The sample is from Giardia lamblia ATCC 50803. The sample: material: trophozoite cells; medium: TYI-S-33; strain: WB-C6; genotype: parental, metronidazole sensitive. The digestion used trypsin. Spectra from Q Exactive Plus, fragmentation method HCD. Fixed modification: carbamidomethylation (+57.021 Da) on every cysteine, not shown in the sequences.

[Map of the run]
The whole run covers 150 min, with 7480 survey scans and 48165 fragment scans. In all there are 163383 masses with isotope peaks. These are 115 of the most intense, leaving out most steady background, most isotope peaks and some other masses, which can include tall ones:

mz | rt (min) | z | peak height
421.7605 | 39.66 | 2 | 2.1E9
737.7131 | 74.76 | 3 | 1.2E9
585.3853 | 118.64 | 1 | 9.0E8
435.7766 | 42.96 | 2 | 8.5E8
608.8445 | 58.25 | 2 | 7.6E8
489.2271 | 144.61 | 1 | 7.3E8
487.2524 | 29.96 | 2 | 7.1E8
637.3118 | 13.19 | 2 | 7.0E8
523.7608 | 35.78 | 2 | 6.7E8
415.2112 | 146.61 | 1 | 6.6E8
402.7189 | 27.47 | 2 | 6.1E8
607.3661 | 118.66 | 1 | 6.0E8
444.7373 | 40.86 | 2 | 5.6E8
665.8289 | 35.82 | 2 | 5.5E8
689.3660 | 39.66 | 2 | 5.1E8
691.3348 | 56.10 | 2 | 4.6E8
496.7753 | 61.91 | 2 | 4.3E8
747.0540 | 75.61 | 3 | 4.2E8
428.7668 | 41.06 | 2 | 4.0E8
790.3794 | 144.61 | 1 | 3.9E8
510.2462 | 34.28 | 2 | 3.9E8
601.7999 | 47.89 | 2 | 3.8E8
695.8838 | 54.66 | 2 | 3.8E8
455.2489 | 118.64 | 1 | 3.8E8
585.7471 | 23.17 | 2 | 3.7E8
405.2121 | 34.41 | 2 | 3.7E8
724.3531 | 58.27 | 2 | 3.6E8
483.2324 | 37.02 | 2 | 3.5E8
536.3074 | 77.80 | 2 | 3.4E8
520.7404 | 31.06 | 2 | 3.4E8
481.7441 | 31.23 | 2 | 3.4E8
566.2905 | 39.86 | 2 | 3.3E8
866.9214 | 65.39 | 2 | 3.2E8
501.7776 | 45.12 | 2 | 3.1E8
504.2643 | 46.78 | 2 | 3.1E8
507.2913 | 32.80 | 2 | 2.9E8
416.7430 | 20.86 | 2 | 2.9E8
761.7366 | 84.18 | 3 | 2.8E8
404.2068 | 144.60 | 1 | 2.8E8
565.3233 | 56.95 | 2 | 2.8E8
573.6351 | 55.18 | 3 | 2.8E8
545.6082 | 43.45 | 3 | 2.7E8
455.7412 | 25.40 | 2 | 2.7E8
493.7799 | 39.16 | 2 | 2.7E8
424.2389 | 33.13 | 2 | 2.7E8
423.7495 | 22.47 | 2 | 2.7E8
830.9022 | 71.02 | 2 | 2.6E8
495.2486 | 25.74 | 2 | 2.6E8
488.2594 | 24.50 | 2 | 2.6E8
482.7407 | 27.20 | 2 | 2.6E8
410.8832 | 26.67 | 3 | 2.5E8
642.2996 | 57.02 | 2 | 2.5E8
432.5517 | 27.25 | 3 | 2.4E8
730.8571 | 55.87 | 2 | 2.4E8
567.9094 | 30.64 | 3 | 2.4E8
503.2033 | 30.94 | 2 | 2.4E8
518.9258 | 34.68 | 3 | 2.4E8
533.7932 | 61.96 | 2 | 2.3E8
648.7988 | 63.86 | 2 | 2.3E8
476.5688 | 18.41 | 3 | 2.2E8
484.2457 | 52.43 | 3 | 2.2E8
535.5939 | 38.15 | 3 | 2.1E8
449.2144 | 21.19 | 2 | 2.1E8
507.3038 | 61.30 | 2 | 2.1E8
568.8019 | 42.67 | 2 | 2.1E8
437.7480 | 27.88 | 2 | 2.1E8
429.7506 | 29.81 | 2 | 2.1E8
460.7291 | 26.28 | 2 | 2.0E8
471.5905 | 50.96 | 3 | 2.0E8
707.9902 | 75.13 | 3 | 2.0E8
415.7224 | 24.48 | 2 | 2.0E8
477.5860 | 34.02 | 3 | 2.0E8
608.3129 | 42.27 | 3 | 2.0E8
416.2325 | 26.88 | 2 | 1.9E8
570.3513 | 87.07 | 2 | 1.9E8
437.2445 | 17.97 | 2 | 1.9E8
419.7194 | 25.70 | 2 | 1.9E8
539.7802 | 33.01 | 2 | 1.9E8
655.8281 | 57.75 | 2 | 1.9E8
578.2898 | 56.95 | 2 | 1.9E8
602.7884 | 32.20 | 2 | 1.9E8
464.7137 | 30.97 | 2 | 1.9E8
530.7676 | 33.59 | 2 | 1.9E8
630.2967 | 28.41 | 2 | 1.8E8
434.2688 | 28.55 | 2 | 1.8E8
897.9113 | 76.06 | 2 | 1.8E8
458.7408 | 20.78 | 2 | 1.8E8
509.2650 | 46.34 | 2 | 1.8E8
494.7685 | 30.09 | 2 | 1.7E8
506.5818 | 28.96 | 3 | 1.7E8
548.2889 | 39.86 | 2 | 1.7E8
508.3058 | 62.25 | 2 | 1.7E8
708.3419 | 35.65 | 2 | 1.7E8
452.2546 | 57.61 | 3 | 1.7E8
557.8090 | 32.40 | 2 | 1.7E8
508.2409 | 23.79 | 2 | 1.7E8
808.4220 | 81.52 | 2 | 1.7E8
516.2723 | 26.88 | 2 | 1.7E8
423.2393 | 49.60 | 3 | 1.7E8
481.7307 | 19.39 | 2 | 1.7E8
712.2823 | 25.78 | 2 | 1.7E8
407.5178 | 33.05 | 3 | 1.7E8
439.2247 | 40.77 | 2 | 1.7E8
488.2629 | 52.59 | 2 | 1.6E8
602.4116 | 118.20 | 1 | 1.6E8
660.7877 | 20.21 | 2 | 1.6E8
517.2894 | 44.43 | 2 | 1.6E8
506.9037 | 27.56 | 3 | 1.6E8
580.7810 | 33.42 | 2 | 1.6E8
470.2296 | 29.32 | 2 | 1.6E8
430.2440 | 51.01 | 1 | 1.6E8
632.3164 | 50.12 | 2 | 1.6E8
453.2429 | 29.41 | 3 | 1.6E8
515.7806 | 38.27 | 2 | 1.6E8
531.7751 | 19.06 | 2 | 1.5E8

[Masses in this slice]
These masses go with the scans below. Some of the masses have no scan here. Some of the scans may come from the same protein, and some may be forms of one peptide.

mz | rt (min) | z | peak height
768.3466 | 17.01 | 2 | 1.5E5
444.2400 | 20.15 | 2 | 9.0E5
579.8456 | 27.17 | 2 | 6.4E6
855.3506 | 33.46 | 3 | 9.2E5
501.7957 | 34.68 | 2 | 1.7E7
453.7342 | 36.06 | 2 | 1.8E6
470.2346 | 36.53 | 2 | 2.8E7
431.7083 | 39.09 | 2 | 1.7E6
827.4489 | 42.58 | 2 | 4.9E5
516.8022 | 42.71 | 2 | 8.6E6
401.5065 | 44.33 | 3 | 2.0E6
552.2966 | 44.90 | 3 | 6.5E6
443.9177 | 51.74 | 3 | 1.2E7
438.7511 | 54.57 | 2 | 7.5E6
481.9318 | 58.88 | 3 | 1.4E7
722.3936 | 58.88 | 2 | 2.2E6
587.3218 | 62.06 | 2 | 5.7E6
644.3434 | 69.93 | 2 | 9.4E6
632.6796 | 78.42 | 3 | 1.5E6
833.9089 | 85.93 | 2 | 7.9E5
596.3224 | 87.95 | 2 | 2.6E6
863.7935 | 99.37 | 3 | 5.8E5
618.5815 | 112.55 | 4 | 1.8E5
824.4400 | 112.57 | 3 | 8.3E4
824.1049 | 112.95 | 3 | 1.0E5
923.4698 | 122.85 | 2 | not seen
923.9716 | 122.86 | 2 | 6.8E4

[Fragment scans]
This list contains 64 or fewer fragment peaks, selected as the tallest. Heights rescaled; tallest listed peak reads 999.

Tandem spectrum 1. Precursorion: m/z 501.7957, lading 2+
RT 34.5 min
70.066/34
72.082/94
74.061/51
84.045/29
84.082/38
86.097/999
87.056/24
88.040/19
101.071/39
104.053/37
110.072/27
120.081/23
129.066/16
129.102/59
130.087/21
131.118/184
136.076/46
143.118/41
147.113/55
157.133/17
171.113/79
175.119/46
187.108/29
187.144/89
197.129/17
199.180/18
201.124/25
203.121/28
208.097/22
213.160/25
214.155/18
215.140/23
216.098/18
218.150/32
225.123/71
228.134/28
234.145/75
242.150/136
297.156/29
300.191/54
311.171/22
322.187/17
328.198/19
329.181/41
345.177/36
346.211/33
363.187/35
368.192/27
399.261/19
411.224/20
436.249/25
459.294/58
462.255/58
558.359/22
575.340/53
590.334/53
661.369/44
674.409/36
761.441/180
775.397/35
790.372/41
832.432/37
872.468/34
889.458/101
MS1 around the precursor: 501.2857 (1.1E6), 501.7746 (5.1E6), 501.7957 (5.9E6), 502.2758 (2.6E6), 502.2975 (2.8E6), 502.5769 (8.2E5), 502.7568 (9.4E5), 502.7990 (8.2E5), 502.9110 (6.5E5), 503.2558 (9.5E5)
Ranked matches:
1) LQSVIVESK - secure, 99%
Source protein: Ribosomal protein S9 (GL50803_004547, A8BKS8)
Peaks accounted for: imm V = 72.082 | imm E-H2O = 84.045 | imm K-NH3 = 84.082 | imm L/I = 86.097 | imm Q = 101.071 | y1-H2O = 129.102 | y1-NH3 = 130.087 | y1 = 147.113 | internal SV = 187.108 | internal VI = 213.160 | a2 = 214.155 | internal QS = 216.098 | b2-NH3 = 225.123 | y2 = 234.145 | b2 = 242.150 | internal SVI = 300.191 | b3-H2O = 311.171 | b3 = 329.181 | y3-H2O = 345.177 | y3 = 363.187 | internal SVIV = 399.261 | b4-NH3 = 411.224 | y8-H2O++ = 436.249 | y4 = 462.255 | y5 = 575.340 | y6 = 674.409 | y7 = 761.441 | y8-NH3 = 872.468

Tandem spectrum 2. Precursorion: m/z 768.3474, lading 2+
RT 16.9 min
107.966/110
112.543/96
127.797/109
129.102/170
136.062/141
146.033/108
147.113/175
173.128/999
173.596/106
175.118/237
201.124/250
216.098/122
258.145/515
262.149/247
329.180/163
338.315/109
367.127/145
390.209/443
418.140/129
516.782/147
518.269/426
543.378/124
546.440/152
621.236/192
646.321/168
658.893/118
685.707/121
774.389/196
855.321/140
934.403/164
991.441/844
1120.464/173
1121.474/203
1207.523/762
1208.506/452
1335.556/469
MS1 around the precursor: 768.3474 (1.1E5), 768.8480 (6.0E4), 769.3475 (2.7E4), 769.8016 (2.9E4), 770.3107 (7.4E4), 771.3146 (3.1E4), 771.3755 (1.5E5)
Ranked matches:
1) SIGASEGCQQQQSR - secure, 99%
Source protein: dGTP triphosphohydrolase (GL50803_0022084, A8BVC9)
Peaks accounted for: a2 = 173.128 | y1 = 175.118 | b2 = 201.124 | internal QS = 216.098 | b3 = 258.145 | y2 = 262.149 | b4 = 329.180 | y3 = 390.209 | y4 = 518.269 | y5 = 646.321 | y6 = 774.389 | y7 = 934.403 | y8 = 991.441 | y9 = 1120.464 | y9 M+1 = 1121.474 | y10 = 1207.523 | y12 = 1335.556

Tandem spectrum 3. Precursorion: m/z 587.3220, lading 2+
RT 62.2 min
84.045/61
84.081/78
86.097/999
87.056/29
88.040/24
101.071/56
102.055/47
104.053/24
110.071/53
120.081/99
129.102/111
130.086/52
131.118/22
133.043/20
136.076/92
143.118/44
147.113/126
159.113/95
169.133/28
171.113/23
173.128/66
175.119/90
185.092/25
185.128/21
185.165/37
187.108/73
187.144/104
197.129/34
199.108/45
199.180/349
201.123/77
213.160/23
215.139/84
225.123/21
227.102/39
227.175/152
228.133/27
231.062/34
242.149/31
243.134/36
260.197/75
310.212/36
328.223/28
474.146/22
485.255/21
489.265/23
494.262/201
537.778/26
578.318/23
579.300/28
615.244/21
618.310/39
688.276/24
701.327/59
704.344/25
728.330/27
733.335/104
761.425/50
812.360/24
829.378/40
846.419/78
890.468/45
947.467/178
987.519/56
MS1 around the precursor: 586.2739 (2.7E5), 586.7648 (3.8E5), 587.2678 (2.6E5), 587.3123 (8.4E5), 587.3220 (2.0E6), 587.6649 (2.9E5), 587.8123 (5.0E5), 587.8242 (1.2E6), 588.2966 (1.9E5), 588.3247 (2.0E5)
Ranked matches:
1) LLTLDENDIK - secure, 99%
Source protein: Ribosomal protein S9 (GL50803_004547, A8BKS8)
Peaks accounted for: imm E-H2O = 84.045 | imm K-NH3 = 84.081 | imm L/I = 86.097 | imm N = 87.056 | imm D = 88.040 | imm E = 102.055 | y1-H2O = 129.102 | y1-NH3 = 130.086 | y1 = 147.113 | internal LT-CO = 187.144 | internal LT-H2O = 197.129 | a2 = 199.180 | internal LT = 215.139 | b2 = 227.175 | y2 = 260.197 | b3-H2O = 310.212 | b3 = 328.223 | internal DEND = 474.146 | y4 = 489.265 | parent-H2O++ = 578.318 | y5 = 618.310 | y6 = 733.335 | y7 = 846.419 | y8 = 947.467

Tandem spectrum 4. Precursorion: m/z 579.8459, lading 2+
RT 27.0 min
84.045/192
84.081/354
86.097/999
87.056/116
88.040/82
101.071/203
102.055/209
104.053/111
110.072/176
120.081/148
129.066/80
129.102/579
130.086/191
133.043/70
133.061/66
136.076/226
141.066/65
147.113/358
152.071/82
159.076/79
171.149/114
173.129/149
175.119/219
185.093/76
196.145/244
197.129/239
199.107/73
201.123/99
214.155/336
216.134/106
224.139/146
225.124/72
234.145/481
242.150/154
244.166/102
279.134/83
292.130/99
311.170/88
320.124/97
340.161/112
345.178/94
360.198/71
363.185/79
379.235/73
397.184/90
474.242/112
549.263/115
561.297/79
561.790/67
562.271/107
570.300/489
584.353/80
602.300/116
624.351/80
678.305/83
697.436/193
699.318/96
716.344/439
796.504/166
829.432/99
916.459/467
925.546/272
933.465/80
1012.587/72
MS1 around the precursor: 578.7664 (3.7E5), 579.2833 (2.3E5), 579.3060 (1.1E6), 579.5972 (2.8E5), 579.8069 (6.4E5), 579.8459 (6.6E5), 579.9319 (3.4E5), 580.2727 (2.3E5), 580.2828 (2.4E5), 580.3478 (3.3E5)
Relative to scan 1, this peptide measures about 156.10 Da heavier. Shared peaks include that scan's y1, y2 and y3.
Ranked matches:
1) RLQSVIVESK - secure, 99%
Source protein: Ribosomal protein S9 (GL50803_004547, A8BKS8)
Peaks accounted for: imm E-H2O = 84.045 | imm K-NH3 = 84.081 | imm L/I = 86.097 | imm Q = 101.071 | imm E = 102.055 | y1-H2O = 129.102 | y1-NH3 = 130.086 | y1 = 147.113 | y2-H2O = 216.134 | y2 = 234.145 | y3-H2O = 345.178 | y3 = 363.185 | b5 = 584.353 | b6 = 697.436 | b7 = 796.504 | b8 = 925.546 | b9 = 1012.587
Likely co-fragmented peptide: QLSINQNANR [z=2] - y1 = 175.119 | b2 = 242.150 | y3 = 360.198 | y4 = 474.242 | y5 = 602.300 | y6 = 716.344 | y7 = 829.432 | y8 = 916.459

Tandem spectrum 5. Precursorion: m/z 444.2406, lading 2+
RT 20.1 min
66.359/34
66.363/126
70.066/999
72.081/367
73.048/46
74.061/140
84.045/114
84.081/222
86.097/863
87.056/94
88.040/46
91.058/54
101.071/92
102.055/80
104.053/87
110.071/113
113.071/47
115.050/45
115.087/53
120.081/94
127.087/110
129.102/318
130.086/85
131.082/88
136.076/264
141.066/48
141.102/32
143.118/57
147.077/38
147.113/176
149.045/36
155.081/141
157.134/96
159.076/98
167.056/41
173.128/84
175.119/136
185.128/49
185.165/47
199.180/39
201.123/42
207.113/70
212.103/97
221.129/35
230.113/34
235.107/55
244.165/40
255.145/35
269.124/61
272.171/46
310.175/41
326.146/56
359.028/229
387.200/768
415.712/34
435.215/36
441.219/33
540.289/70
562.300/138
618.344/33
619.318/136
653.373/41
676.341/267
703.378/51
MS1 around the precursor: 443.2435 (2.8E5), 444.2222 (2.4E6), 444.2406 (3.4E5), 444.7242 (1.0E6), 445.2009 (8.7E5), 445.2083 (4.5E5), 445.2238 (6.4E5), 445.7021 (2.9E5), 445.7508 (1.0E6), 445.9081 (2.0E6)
Ranked matches:
1) YAIVEHR - probable, 95%
Source protein: Uncharacterized protein (GL50803_009099, A8B978)
Peaks accounted for: imm V = 72.081 | imm E-H2O = 84.045 | imm L/I = 86.097 | imm E = 102.055 | imm H = 110.071 | imm Y = 136.076 | y1 = 175.119 | a2 = 207.113 | b2 = 235.107 | y3 = 441.219 | y4 = 540.289 | y5 = 653.373

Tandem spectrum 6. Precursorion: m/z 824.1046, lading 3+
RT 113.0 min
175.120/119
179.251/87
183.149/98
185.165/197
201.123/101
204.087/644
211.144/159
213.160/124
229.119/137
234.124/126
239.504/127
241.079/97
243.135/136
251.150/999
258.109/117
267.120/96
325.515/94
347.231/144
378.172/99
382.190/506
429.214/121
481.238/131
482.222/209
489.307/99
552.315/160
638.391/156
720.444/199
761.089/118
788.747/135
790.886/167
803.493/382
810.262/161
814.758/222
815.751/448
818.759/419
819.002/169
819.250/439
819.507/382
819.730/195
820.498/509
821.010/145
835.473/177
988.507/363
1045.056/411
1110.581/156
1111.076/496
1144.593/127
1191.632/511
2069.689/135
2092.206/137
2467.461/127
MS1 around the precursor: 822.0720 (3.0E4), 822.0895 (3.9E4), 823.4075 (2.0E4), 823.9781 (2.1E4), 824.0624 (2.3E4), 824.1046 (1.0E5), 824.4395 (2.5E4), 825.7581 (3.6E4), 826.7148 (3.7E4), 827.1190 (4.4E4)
Ranked matches:
1) LHMLGILDEEKDQLDYVLGLR - probable, 90%
Source protein: Ribosomal protein S9 (GL50803_004547, A8BKS8)
Peaks accounted for: y1 = 175.120 | b2 = 251.150 | b3 = 382.190 | y6 = 720.444 | y7 = 835.473 | y17++ = 988.507 | y18++ = 1045.056 | y19++ = 1110.581 | y10 = 1191.632

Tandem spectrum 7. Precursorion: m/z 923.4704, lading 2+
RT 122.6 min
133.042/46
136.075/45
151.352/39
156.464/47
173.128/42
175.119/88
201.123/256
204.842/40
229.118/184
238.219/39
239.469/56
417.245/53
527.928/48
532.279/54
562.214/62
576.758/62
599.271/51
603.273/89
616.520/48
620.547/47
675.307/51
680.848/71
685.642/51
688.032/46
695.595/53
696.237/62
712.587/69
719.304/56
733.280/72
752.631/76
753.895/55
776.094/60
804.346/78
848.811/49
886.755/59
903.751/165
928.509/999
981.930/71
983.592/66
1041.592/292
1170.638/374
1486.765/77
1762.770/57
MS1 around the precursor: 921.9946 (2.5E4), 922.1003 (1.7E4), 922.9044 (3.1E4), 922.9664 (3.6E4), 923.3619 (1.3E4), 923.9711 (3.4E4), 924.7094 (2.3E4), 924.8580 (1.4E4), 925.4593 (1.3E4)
Ranked matches:
1) DLMDSLELPSVLDLER at M+1 - secure, 99%
Source protein: Uncharacterized protein (GL50803_009099, A8B978)
Peaks accounted for: y1 = 175.119 | a2 = 201.123 | b2 = 229.118 | y3 = 417.245 | y4 = 532.279 | b5 = 562.214 | b6 = 675.307 | b7 = 804.346 | y8 = 928.509 | y9 = 1041.592 | y10 = 1170.638

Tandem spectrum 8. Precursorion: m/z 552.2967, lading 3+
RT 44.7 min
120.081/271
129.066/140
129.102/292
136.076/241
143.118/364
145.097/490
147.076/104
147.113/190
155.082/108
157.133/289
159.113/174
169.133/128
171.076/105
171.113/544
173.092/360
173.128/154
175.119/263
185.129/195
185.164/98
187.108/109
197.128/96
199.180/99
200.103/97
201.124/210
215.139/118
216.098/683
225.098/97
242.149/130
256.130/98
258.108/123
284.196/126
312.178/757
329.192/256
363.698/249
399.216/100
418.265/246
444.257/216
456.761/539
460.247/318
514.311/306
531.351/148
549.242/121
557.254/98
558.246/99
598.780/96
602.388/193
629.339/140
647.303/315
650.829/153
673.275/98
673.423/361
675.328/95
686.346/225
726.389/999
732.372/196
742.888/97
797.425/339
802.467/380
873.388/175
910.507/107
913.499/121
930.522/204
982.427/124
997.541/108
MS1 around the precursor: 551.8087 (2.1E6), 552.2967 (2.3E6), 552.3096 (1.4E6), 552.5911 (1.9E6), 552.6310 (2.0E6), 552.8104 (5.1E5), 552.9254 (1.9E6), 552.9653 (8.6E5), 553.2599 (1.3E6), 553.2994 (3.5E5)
Ranked matches:
1) VAIADTSSLAPN(+0.98)GKPGR - secure, 99%
Source protein: Ribosomal protein S9 (GL50803_004547, A8BKS8)
Peaks accounted for: a2 = 143.118 | b2 = 171.113 | y1 = 175.119 | b3 = 284.196 | y3 = 329.192 | y7++ = 363.698 | y8++ = 399.216 | y5 = 514.311 | y6 = 629.339 | y13++ = 650.829 | y14++ = 686.346 | y7 = 726.389 | b16-NH3++ = 732.372 | y15++ = 742.888 | y8 = 797.425 | y9 = 910.507 | y10 = 997.541

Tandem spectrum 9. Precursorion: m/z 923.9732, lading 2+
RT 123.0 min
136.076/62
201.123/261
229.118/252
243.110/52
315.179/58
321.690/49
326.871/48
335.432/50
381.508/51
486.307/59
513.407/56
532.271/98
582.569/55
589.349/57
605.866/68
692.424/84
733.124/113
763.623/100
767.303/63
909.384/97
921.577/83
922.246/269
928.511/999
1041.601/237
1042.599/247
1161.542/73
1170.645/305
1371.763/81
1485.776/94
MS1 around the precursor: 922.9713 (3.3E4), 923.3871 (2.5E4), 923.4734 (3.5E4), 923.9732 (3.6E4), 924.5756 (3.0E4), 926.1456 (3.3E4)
Ranked matches:
1) DLMDSLELPSVLDLER at M+2 - probable, 90%
Source protein: Uncharacterized protein (GL50803_009099, A8B978)
Peaks accounted for: a2 = 201.123 | b2 = 229.118 | y4 = 532.271 | y8 = 928.511 | y9 = 1041.601 | y9 M+1 = 1042.599 | y10 = 1170.645 | y13 = 1485.776

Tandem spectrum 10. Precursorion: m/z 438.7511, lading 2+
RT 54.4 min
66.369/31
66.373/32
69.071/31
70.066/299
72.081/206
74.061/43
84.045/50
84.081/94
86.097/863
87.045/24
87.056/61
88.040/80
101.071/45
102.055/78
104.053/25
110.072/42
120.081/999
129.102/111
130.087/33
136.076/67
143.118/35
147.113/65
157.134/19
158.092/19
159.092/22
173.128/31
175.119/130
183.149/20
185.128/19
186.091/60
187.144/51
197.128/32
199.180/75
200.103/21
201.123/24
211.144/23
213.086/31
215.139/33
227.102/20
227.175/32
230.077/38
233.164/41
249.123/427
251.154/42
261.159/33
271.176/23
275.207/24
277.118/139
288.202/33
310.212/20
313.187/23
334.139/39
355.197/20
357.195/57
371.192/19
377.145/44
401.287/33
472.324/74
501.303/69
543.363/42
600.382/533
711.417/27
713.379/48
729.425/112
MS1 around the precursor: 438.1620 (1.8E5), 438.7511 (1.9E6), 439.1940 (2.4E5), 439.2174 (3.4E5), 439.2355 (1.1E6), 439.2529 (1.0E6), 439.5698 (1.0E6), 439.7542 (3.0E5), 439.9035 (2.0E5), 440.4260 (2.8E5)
Ranked matches:
1) FEGAALLR - secure, 99%
Source protein: Ribosomal protein S9 (GL50803_004547, A8BKS8)
Peaks accounted for: imm E-H2O = 84.045 | imm L/I = 86.097 | imm E = 102.055 | imm F = 120.081 | internal AL-CO = 157.134 | y1-NH3 = 158.092 | y1 = 175.119 | internal AL = 185.128 | internal LL-CO = 199.180 | internal GAA = 200.103 | internal LL = 227.175 | a2 = 249.123 | y2-NH3 = 271.176 | b2 = 277.118 | y2 = 288.202 | internal GAAL = 313.187 | b3 = 334.139 | y3 = 401.287 | y4 = 472.324 | y5 = 543.363 | y6 = 600.382 | y7-H2O = 711.417 | y7 = 729.425

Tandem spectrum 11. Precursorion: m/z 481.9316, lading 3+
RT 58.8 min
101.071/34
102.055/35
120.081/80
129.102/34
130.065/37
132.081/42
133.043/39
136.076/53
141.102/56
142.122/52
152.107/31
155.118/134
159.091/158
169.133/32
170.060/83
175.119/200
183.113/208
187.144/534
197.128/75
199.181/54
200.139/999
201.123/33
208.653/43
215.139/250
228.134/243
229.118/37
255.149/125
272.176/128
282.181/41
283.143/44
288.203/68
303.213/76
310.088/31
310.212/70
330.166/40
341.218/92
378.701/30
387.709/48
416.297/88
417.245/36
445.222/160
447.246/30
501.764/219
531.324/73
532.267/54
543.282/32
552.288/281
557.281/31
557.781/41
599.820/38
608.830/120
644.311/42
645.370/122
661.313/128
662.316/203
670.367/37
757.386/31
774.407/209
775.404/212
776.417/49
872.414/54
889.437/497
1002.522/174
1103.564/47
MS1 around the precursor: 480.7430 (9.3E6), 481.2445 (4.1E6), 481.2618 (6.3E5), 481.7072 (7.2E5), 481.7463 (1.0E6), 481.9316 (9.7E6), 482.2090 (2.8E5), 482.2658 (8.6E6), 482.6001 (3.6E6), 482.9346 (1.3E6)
Ranked matches:
1) NLLTLDENDIKR - secure, 99%
Source protein: Ribosomal protein S9 (GL50803_004547, A8BKS8)
Peaks accounted for: imm E = 102.055 | y1 = 175.119 | internal LT-CO = 187.144 | internal LT-H2O = 197.128 | a2 = 200.139 | internal LD-CO = 201.123 | y3++ = 208.653 | internal LT = 215.139 | b2 = 228.134 | internal LD = 229.118 | y2 = 303.213 | internal TLD = 330.166 | b3 = 341.218 | y6-H2O++ = 378.701 | y6++ = 387.709 | y3 = 416.297 | y7++ = 445.222 | y8++ = 501.764 | y4 = 531.324 | y9-H2O++ = 543.282 | y9++ = 552.288 | y10-H2O++ = 599.820 | y10++ = 608.830 | y5 = 645.370 | y6-NH3 = 757.386 | y6 = 774.407 | y7-NH3 = 872.414 | y7 = 889.437 | y8 = 1002.522 | y9 = 1103.564

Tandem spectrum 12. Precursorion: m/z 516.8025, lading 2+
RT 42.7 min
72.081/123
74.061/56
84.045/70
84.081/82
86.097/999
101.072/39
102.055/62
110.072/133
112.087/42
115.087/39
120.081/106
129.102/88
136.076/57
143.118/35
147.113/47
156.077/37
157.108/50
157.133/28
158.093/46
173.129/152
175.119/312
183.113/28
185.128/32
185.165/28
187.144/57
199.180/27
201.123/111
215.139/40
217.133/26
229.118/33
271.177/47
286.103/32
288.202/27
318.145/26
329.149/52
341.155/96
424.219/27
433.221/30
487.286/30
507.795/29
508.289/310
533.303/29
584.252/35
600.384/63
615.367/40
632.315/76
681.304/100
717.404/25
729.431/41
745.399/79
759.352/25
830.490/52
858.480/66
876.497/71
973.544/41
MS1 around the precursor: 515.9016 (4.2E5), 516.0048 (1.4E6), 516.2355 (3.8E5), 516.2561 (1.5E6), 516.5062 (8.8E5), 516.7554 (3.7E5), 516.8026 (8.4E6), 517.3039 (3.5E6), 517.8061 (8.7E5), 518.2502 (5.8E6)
Against scan 10, this peptide measures about 156.10 Da heavier. The peaks in common include that scan's y1, y2, y6 and y7. Moved by the same mass: that scan's b2 to 433.221 (b3 here).
Ranked matches:
1) RFEGAALLR - secure, 99%
Source protein: Ribosomal protein S9 (GL50803_004547, A8BKS8)
Peaks accounted for: imm E-H2O = 84.045 | imm L/I = 86.097 | imm E = 102.055 | imm R-NH3 = 112.087 | imm F = 120.081 | y1-H2O = 157.108 | internal AL-CO = 157.133 | y1-NH3 = 158.093 | y1 = 175.119 | internal AL = 185.128 | y2-NH3 = 271.177 | y2 = 288.202 | b3 = 433.221 | parent-H2O++ = 507.795 | parent-NH3++ = 508.289 | y6 = 600.384 | b6 = 632.315 | a7 = 717.404 | y7 = 729.431 | b7 = 745.399 | a8 = 830.490 | b8 = 858.480 | y8 = 876.497

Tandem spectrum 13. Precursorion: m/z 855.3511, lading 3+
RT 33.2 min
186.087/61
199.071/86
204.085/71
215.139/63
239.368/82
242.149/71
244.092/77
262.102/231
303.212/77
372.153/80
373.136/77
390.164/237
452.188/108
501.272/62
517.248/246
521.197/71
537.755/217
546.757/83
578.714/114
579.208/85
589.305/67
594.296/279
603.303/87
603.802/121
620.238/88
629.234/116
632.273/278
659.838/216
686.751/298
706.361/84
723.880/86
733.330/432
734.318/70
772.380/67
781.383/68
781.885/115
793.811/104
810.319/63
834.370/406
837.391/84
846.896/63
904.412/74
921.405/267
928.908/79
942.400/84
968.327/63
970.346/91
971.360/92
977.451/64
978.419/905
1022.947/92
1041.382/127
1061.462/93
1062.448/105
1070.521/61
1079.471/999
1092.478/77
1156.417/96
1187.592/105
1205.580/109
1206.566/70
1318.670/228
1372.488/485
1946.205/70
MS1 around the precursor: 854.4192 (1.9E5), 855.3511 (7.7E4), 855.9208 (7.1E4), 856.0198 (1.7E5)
Ranked matches:
1) NAEHPCTCADTDITGSTTDNNNR - secure, 99%
Source protein: Uncharacterized protein (GL50803_009099, A8B978)
Peaks accounted for: b2 = 186.087 | internal IT = 215.139 | b4 = 452.188 | y4 = 517.248 | b9++ = 521.197 | b10++ = 578.714 | b11++ = 629.234 | y5 = 632.273 | b12++ = 686.751 | b14++ = 793.811 | b7 = 810.319 | y7 = 834.370 | y8 = 921.405 | b8 = 970.346 | y9 = 978.419 | b9 = 1041.382 | y10-H2O = 1061.462 | y10-NH3 = 1062.448 | y10 = 1079.471 | b10 = 1156.417 | b12 = 1372.488

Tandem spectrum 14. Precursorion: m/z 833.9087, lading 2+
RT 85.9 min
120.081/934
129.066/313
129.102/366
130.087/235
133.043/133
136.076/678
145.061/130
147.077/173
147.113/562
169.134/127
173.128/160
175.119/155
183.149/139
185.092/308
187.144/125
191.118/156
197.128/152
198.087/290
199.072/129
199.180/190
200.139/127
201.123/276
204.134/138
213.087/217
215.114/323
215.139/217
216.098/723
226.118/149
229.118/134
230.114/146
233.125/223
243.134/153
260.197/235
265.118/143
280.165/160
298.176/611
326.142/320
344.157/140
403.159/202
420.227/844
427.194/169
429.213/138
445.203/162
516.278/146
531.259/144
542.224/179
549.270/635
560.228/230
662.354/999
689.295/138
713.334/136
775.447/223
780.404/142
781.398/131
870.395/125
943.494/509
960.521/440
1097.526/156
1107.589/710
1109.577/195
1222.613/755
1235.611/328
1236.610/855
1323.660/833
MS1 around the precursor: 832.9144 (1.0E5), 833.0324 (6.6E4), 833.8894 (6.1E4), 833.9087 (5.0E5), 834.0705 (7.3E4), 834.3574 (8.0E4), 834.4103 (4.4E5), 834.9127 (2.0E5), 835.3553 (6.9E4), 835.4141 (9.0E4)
Ranked matches:
1) AGSQTDFQGILECIK - secure, 99%
Source protein: Uncharacterized protein (GL50803_009099, A8B978)
Peaks accounted for: imm F = 120.081 | b2 = 129.066 | y1-H2O = 129.102 | y1-NH3 = 130.087 | imm C(cam) = 133.043 | internal GS = 145.061 | y1 = 147.113 | b3-H2O = 198.087 | internal LE-CO = 215.139 | b3 = 216.098 | internal QT = 230.114 | internal LE = 243.134 | y2 = 260.197 | b4-H2O = 326.142 | b4 = 344.157 | y3 = 420.227 | b5-H2O = 427.194 | b5 = 445.203 | y4-H2O = 531.259 | b6-H2O = 542.224 | y4 = 549.270 | b6 = 560.228 | y5 = 662.354 | b7-H2O = 689.295 | y8-NH3 = 943.494 | y8 = 960.521 | y9 = 1107.589 | y10 = 1222.613 | y11 = 1323.660

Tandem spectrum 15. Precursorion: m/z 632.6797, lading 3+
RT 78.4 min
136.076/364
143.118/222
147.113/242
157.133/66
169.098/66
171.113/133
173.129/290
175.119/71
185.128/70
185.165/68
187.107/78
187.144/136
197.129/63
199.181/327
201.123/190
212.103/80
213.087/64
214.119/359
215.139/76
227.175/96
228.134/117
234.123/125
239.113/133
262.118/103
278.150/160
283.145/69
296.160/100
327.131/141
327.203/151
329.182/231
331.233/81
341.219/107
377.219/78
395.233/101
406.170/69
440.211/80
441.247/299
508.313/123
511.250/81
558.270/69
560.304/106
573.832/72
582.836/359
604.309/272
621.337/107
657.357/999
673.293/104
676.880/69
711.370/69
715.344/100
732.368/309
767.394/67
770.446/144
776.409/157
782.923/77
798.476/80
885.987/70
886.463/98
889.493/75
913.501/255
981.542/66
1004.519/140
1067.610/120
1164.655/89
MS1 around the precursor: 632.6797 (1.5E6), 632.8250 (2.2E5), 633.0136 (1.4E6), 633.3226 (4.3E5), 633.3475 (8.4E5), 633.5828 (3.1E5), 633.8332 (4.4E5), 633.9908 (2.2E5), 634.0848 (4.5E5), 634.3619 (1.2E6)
Ranked matches: no reliable match

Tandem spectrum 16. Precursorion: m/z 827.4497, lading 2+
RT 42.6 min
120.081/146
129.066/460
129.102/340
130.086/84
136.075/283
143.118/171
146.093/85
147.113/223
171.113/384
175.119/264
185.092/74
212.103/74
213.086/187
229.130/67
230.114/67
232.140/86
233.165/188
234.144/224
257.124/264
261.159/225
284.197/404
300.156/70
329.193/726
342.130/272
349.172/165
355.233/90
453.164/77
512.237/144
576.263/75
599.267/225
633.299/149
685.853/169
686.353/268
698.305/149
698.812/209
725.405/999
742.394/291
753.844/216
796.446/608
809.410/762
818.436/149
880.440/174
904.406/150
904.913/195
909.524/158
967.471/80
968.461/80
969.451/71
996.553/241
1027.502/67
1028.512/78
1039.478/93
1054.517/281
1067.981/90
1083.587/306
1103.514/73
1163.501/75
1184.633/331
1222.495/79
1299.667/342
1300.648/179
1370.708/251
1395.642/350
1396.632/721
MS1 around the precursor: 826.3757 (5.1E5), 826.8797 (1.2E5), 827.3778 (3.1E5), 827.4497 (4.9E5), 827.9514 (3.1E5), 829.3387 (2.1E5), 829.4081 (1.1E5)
Compared with scan 8, this peptide measures about 0.98 Da lighter. Shared peaks include scan 8's b2, b3, y1 and y3. Moved by the same mass, divided by the ion's charge: that scan's y7 to 725.405, y8 to 796.446, y9 to 909.524, y10 to 996.553, y14++ to 685.853.
Ranked matches:
1) VAIADTSSLAPNGKPGR - secure, 99%
Source protein: Ribosomal protein S9 (GL50803_004547, A8BKS8)
Peaks accounted for: a2 = 143.118 | b2 = 171.113 | y1 = 175.119 | internal PN = 212.103 | y2 = 232.140 | b3 = 284.197 | internal IAD = 300.156 | y3 = 329.193 | b4 = 355.233 | y14++ = 685.853 | y14++ M+1 = 686.353 | y7 = 725.405 | y15++ = 742.394 | y8 = 796.446 | parent-H2O++ = 818.436 | y9 = 909.524 | y10 = 996.553 | y11 = 1083.587 | y12 = 1184.633 | y13 = 1299.667 | y14 = 1370.708

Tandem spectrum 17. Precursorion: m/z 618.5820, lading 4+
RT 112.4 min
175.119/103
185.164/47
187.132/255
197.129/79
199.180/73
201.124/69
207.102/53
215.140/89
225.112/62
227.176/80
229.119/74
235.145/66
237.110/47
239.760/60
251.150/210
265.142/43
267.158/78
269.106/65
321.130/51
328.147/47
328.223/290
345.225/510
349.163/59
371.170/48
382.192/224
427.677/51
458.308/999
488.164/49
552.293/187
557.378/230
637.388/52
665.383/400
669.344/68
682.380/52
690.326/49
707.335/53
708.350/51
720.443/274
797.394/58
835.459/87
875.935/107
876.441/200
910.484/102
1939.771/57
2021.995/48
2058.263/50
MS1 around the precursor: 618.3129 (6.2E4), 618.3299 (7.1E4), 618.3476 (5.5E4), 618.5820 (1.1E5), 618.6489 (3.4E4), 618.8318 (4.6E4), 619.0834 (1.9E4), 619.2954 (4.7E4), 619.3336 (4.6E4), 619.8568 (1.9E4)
Ranked matches:
1) LHMLGILDEEKDQLDYVLGLR at M+1 - secure, 99%
Source protein: Ribosomal protein S9 (GL50803_004547, A8BKS8)
Peaks accounted for: y1 = 175.119 | internal IL-CO = 199.180 | internal LD-CO = 201.124 | internal IL = 227.176 | internal LD = 229.119 | b2 = 251.150 | internal HM = 269.106 | y3 = 345.225 | b3 = 382.192 | y4 = 458.308 | b5 = 552.293 | y5 = 557.378 | a6 = 637.388 | b6 = 665.383 | y6 = 720.443 | y7 = 835.459 | b15++ = 875.935 | b15++ M+1 = 876.441

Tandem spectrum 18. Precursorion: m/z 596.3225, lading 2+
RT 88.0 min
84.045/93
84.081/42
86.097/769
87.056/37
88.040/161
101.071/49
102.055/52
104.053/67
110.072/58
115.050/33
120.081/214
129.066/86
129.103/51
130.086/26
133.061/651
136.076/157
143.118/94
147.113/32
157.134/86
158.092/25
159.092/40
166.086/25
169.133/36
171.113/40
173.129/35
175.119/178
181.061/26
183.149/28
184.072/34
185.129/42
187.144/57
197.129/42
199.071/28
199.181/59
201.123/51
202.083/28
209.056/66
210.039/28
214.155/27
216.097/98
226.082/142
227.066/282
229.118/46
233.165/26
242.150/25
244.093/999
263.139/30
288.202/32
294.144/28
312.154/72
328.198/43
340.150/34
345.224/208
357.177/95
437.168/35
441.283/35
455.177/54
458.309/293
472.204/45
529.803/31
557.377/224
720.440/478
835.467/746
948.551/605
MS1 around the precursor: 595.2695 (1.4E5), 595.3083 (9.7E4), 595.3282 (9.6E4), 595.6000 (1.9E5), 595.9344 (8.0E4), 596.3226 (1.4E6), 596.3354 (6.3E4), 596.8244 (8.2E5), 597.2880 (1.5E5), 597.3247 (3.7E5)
Against scan 6, this peptide measures about 1278.66 Da lighter. Recurring here: scan 6's y1, y6 and y7.
Ranked matches:
1) DQLDYVLGLR - secure, 99%
Source protein: Ribosomal protein S9 (GL50803_004547, A8BKS8)
Peaks accounted for: imm Q-NH3 = 84.045 | imm L/I = 86.097 | a1 = 88.040 | imm Q = 101.071 | imm Y = 136.076 | internal LG-CO = 143.118 | y1-NH3 = 158.092 | internal LG = 171.113 | y1 = 175.119 | internal LD-CO = 201.123 | internal QL-CO = 214.155 | a2 = 216.097 | b2-H2O = 226.082 | b2-NH3 = 227.066 | internal LD = 229.118 | internal QL = 242.150 | b2 = 244.093 | internal YV = 263.139 | y2 = 288.202 | y3-NH3 = 328.198 | b3-NH3 = 340.150 | y3 = 345.224 | b3 = 357.177 | y4-NH3 = 441.283 | b4-NH3 = 455.177 | y4 = 458.309 | b4 = 472.204 | y9-H2O++ = 529.803 | y5 = 557.377 | y6 = 720.440 | y7 = 835.467 | y8 = 948.551

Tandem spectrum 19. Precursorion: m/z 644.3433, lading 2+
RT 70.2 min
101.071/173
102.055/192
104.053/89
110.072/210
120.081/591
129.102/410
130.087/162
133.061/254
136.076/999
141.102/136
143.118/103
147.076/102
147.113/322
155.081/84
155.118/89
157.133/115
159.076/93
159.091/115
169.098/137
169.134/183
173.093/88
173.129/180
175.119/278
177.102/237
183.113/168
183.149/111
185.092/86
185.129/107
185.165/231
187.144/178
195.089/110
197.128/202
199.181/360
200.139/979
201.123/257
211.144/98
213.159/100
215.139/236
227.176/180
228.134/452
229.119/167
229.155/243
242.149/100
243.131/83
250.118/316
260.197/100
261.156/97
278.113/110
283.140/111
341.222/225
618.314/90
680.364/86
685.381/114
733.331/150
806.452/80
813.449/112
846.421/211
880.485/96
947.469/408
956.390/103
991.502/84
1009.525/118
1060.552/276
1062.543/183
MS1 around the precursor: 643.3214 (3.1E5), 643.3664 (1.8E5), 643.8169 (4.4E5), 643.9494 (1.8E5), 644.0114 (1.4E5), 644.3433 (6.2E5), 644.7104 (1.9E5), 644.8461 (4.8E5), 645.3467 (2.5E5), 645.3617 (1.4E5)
Against scan 3, the neutral mass is about 114.04 Da heavier. The peaks in common include that scan's y1, y2, y5, y6, y7 and y8. Moved by the same mass: that scan's b2 to 341.222 (b3 here).
Ranked matches:
1) NLLTLDENDIK - secure, 99%
Source protein: Ribosomal protein S9 (GL50803_004547, A8BKS8)
Peaks accounted for: imm E = 102.055 | y1-H2O = 129.102 | y1-NH3 = 130.087 | y1 = 147.113 | a2 = 200.139 | b2 = 228.134 | y2 = 260.197 | b3 = 341.222 | y5 = 618.314 | y6 = 733.331 | y7 = 846.421 | y8 = 947.469 | y9 = 1060.552

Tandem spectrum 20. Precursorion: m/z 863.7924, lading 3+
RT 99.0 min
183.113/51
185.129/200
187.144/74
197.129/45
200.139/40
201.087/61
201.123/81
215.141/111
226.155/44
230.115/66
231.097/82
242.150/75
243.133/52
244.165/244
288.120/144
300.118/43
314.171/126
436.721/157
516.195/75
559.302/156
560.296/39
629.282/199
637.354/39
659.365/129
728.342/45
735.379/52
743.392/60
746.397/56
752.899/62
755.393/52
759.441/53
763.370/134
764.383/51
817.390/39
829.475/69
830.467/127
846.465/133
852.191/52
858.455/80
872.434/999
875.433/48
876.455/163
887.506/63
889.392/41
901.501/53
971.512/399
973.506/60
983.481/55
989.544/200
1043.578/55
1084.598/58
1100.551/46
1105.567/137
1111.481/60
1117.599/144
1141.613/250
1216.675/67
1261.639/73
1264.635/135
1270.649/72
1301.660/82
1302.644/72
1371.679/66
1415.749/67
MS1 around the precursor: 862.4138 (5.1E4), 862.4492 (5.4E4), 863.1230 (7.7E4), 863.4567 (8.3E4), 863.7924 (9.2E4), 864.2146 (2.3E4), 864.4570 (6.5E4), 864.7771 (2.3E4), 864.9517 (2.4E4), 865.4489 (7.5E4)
Ranked matches:
1) ETPAHNLLLQVTEGIVPSDSELPK at M+2 - secure, 99%
Source protein: Uncharacterized protein (GL50803_009099, A8B978)
Peaks accounted for: internal VT-H2O = 183.113 | internal VP = 197.129 | internal VT = 201.123 | internal EL-CO = 215.141 | y2-H2O = 226.155 | b2 = 231.097 | internal LQ = 242.150 | internal EL = 243.133 | y2 = 244.165 | internal TEG = 288.120 | internal PSD = 300.118 | y8++ = 436.721 | internal PSDSE = 516.195 | b10++ = 559.302 | b12++ = 659.365 | a7 = 735.379 | b14-H2O++ = 743.392 | b7 = 763.370 | y8 = 872.434 | b8 = 876.455 | y9 = 971.512 | b9 = 989.544 | y10 = 1084.598 | b10 = 1117.599 | y11 = 1141.613 | b11 = 1216.675 | y12 = 1270.649 | y13 = 1371.679

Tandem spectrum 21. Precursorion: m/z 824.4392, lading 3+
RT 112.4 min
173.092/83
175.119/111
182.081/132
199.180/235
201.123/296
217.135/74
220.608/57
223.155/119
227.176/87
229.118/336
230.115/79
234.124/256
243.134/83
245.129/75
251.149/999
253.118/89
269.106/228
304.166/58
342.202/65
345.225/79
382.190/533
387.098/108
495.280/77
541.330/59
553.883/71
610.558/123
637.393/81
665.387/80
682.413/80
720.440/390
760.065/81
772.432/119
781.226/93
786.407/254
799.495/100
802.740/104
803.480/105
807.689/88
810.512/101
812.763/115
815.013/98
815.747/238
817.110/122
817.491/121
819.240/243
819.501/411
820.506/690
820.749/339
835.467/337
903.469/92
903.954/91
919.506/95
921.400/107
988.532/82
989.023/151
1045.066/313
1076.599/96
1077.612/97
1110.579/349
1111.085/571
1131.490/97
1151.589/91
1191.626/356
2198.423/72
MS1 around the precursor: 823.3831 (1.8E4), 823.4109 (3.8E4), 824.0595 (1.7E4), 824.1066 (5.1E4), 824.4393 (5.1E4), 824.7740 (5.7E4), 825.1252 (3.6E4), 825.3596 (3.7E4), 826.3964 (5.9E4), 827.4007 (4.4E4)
Ranked matches:
1) LHMLGILDEEKDQLDYVLGLR at M+1 - secure, 99%
Source protein: Ribosomal protein S9 (GL50803_004547, A8BKS8)
Peaks accounted for: y1 = 175.119 | a2 = 223.155 | b2 = 251.149 | internal ILD = 342.202 | y3 = 345.225 | b3 = 382.190 | b4 = 495.280 | b6 = 665.387 | y6 = 720.440 | y20+++ = 786.407 | y7 = 835.467 | y15++ = 903.469 | y17++ = 988.532 | y18++ = 1045.066 | y9 = 1076.599 | y9 M+1 = 1077.612 | y19++ = 1110.579 | y19++ M+1 = 1111.085 | b10 = 1151.589 | y10 = 1191.626

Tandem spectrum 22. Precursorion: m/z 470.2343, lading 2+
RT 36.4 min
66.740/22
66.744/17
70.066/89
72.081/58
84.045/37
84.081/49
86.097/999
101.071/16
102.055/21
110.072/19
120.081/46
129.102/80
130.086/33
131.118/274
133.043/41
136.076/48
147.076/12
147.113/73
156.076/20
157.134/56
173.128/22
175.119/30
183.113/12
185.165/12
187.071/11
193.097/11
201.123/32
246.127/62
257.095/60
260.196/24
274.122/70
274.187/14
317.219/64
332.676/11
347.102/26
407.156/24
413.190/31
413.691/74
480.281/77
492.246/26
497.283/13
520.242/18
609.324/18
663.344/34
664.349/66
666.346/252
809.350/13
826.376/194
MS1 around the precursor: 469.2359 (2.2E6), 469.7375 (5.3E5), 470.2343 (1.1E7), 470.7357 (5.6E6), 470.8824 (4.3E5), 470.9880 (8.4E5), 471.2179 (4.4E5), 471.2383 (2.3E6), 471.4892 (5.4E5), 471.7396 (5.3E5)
Ranked matches:
1) LCGEYGLK - secure, 99%
Source protein: Ribosomal protein S9 (GL50803_004547, A8BKS8)
Peaks accounted for: imm E-H2O = 84.045 | imm K-NH3 = 84.081 | imm L/I = 86.097 | imm E = 102.055 | y1-H2O = 129.102 | y1-NH3 = 130.086 | imm C(cam) = 133.043 | imm Y = 136.076 | y1 = 147.113 | internal GE = 187.071 | a2 = 246.127 | y2 = 260.196 | b2 = 274.122 | y3 = 317.219 | internal CGE = 347.102 | internal GEYG = 407.156 | y7++ = 413.691 | y4 = 480.281 | y5 = 609.324 | y6 = 666.346 | y7-NH3 = 809.350 | y7 = 826.376

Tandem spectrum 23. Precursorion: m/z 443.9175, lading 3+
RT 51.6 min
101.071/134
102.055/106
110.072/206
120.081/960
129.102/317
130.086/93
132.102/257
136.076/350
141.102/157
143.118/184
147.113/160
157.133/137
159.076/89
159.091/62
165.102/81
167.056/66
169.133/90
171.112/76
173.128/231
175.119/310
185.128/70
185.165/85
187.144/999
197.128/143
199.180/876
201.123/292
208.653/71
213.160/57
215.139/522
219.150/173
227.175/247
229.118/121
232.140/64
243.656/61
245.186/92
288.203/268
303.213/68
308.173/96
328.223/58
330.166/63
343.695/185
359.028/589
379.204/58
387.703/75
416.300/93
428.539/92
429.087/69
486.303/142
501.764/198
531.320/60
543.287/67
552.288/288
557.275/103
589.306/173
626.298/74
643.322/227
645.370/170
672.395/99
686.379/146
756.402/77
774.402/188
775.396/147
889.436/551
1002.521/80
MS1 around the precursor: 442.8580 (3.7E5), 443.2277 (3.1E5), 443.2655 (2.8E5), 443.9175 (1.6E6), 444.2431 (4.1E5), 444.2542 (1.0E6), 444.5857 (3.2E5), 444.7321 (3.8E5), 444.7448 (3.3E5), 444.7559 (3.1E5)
Compared with scan 11, this peptide measures about 114.04 Da lighter. Shared peaks include scan 11's y4, y5, y6, y6++, y7, y8, y8++ and y9++. Moved by the same mass: that scan's b3 to 227.175 (b2 here).
Ranked matches:
1) LLTLDENDIKR - secure, 99%
Source protein: Ribosomal protein S9 (GL50803_004547, A8BKS8)
Peaks accounted for: imm E = 102.055 | y1 = 175.119 | a2 = 199.180 | y3++ = 208.653 | b2 = 227.175 | y2 = 303.213 | b3 = 328.223 | internal TLD = 330.166 | y6++ = 387.703 | y3 = 416.300 | y8++ = 501.764 | y4 = 531.320 | y9-H2O++ = 543.287 | y9++ = 552.288 | y5 = 645.370 | y6-H2O = 756.402 | y6 = 774.402 | y7 = 889.436 | y8 = 1002.521

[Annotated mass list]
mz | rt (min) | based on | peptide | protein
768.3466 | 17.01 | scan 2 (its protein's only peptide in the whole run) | SIGASEGCQQQQSR | dGTP triphosphohydrolase (A8BVC9) (rests on one peptide)
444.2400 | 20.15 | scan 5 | YAIVEHR | Uncharacterized protein (A8B978)
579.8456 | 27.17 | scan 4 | RLQSVIVESK | Ribosomal protein S9 (A8BKS8)
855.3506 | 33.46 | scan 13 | NAEHPCTCADTDITGSTTDNNNR | Uncharacterized protein (A8B978)
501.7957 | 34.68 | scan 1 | LQSVIVESK | Ribosomal protein S9 (A8BKS8)
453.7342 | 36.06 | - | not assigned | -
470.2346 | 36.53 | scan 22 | LCGEYGLK | Ribosomal protein S9 (A8BKS8)
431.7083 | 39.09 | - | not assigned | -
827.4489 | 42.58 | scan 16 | VAIADTSSLAPNGKPGR | Ribosomal protein S9 (A8BKS8)
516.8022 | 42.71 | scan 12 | RFEGAALLR | Ribosomal protein S9 (A8BKS8)
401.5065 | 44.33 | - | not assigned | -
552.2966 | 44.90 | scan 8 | VAIADTSSLAPN(+0.98)GKPGR | Ribosomal protein S9 (A8BKS8)
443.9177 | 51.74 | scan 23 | LLTLDENDIKR | Ribosomal protein S9 (A8BKS8)
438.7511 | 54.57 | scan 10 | FEGAALLR | Ribosomal protein S9 (A8BKS8)
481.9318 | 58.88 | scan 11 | NLLTLDENDIKR | Ribosomal protein S9 (A8BKS8)
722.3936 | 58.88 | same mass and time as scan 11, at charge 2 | NLLTLDENDIKR | Ribosomal protein S9 (A8BKS8)
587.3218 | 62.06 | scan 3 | LLTLDENDIK | Ribosomal protein S9 (A8BKS8)
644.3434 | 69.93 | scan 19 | NLLTLDENDIK | Ribosomal protein S9 (A8BKS8)
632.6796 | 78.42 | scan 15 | not assigned | -
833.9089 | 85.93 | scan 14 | AGSQTDFQGILECIK | Uncharacterized protein (A8B978)
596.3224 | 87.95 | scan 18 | DQLDYVLGLR | Ribosomal protein S9 (A8BKS8)
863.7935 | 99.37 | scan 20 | ETPAHNLLLQVTEGIVPSDSELPK at M+2 | Uncharacterized protein (A8B978)
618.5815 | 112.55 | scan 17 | LHMLGILDEEKDQLDYVLGLR at M+1 | Ribosomal protein S9 (A8BKS8)
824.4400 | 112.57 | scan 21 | LHMLGILDEEKDQLDYVLGLR at M+1 | Ribosomal protein S9 (A8BKS8)
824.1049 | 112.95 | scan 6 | LHMLGILDEEKDQLDYVLGLR | Ribosomal protein S9 (A8BKS8)
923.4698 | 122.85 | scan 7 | DLMDSLELPSVLDLER at M+1 | Uncharacterized protein (A8B978)
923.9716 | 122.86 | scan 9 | DLMDSLELPSVLDLER at M+2 | Uncharacterized protein (A8B978)

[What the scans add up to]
- Scans 1, 3, 4, 6, 8, 10, 11, 12, 16, 17, 18, 19, 21, 22 and 23: 12 peptides of Ribosomal protein S9 (GL50803_004547, A8BKS8). These scans cover residues 32-39, 60-80, 82-102, 110-119 and 158-174 of its 189 residues.
- Scans 5, 7, 9, 13, 14 and 20: 5 peptides of Uncharacterized protein (GL50803_009099, A8B978). These scans cover residues 36-50, 153-159, 217-239, 263-286 and 329-344 of its 406 residues.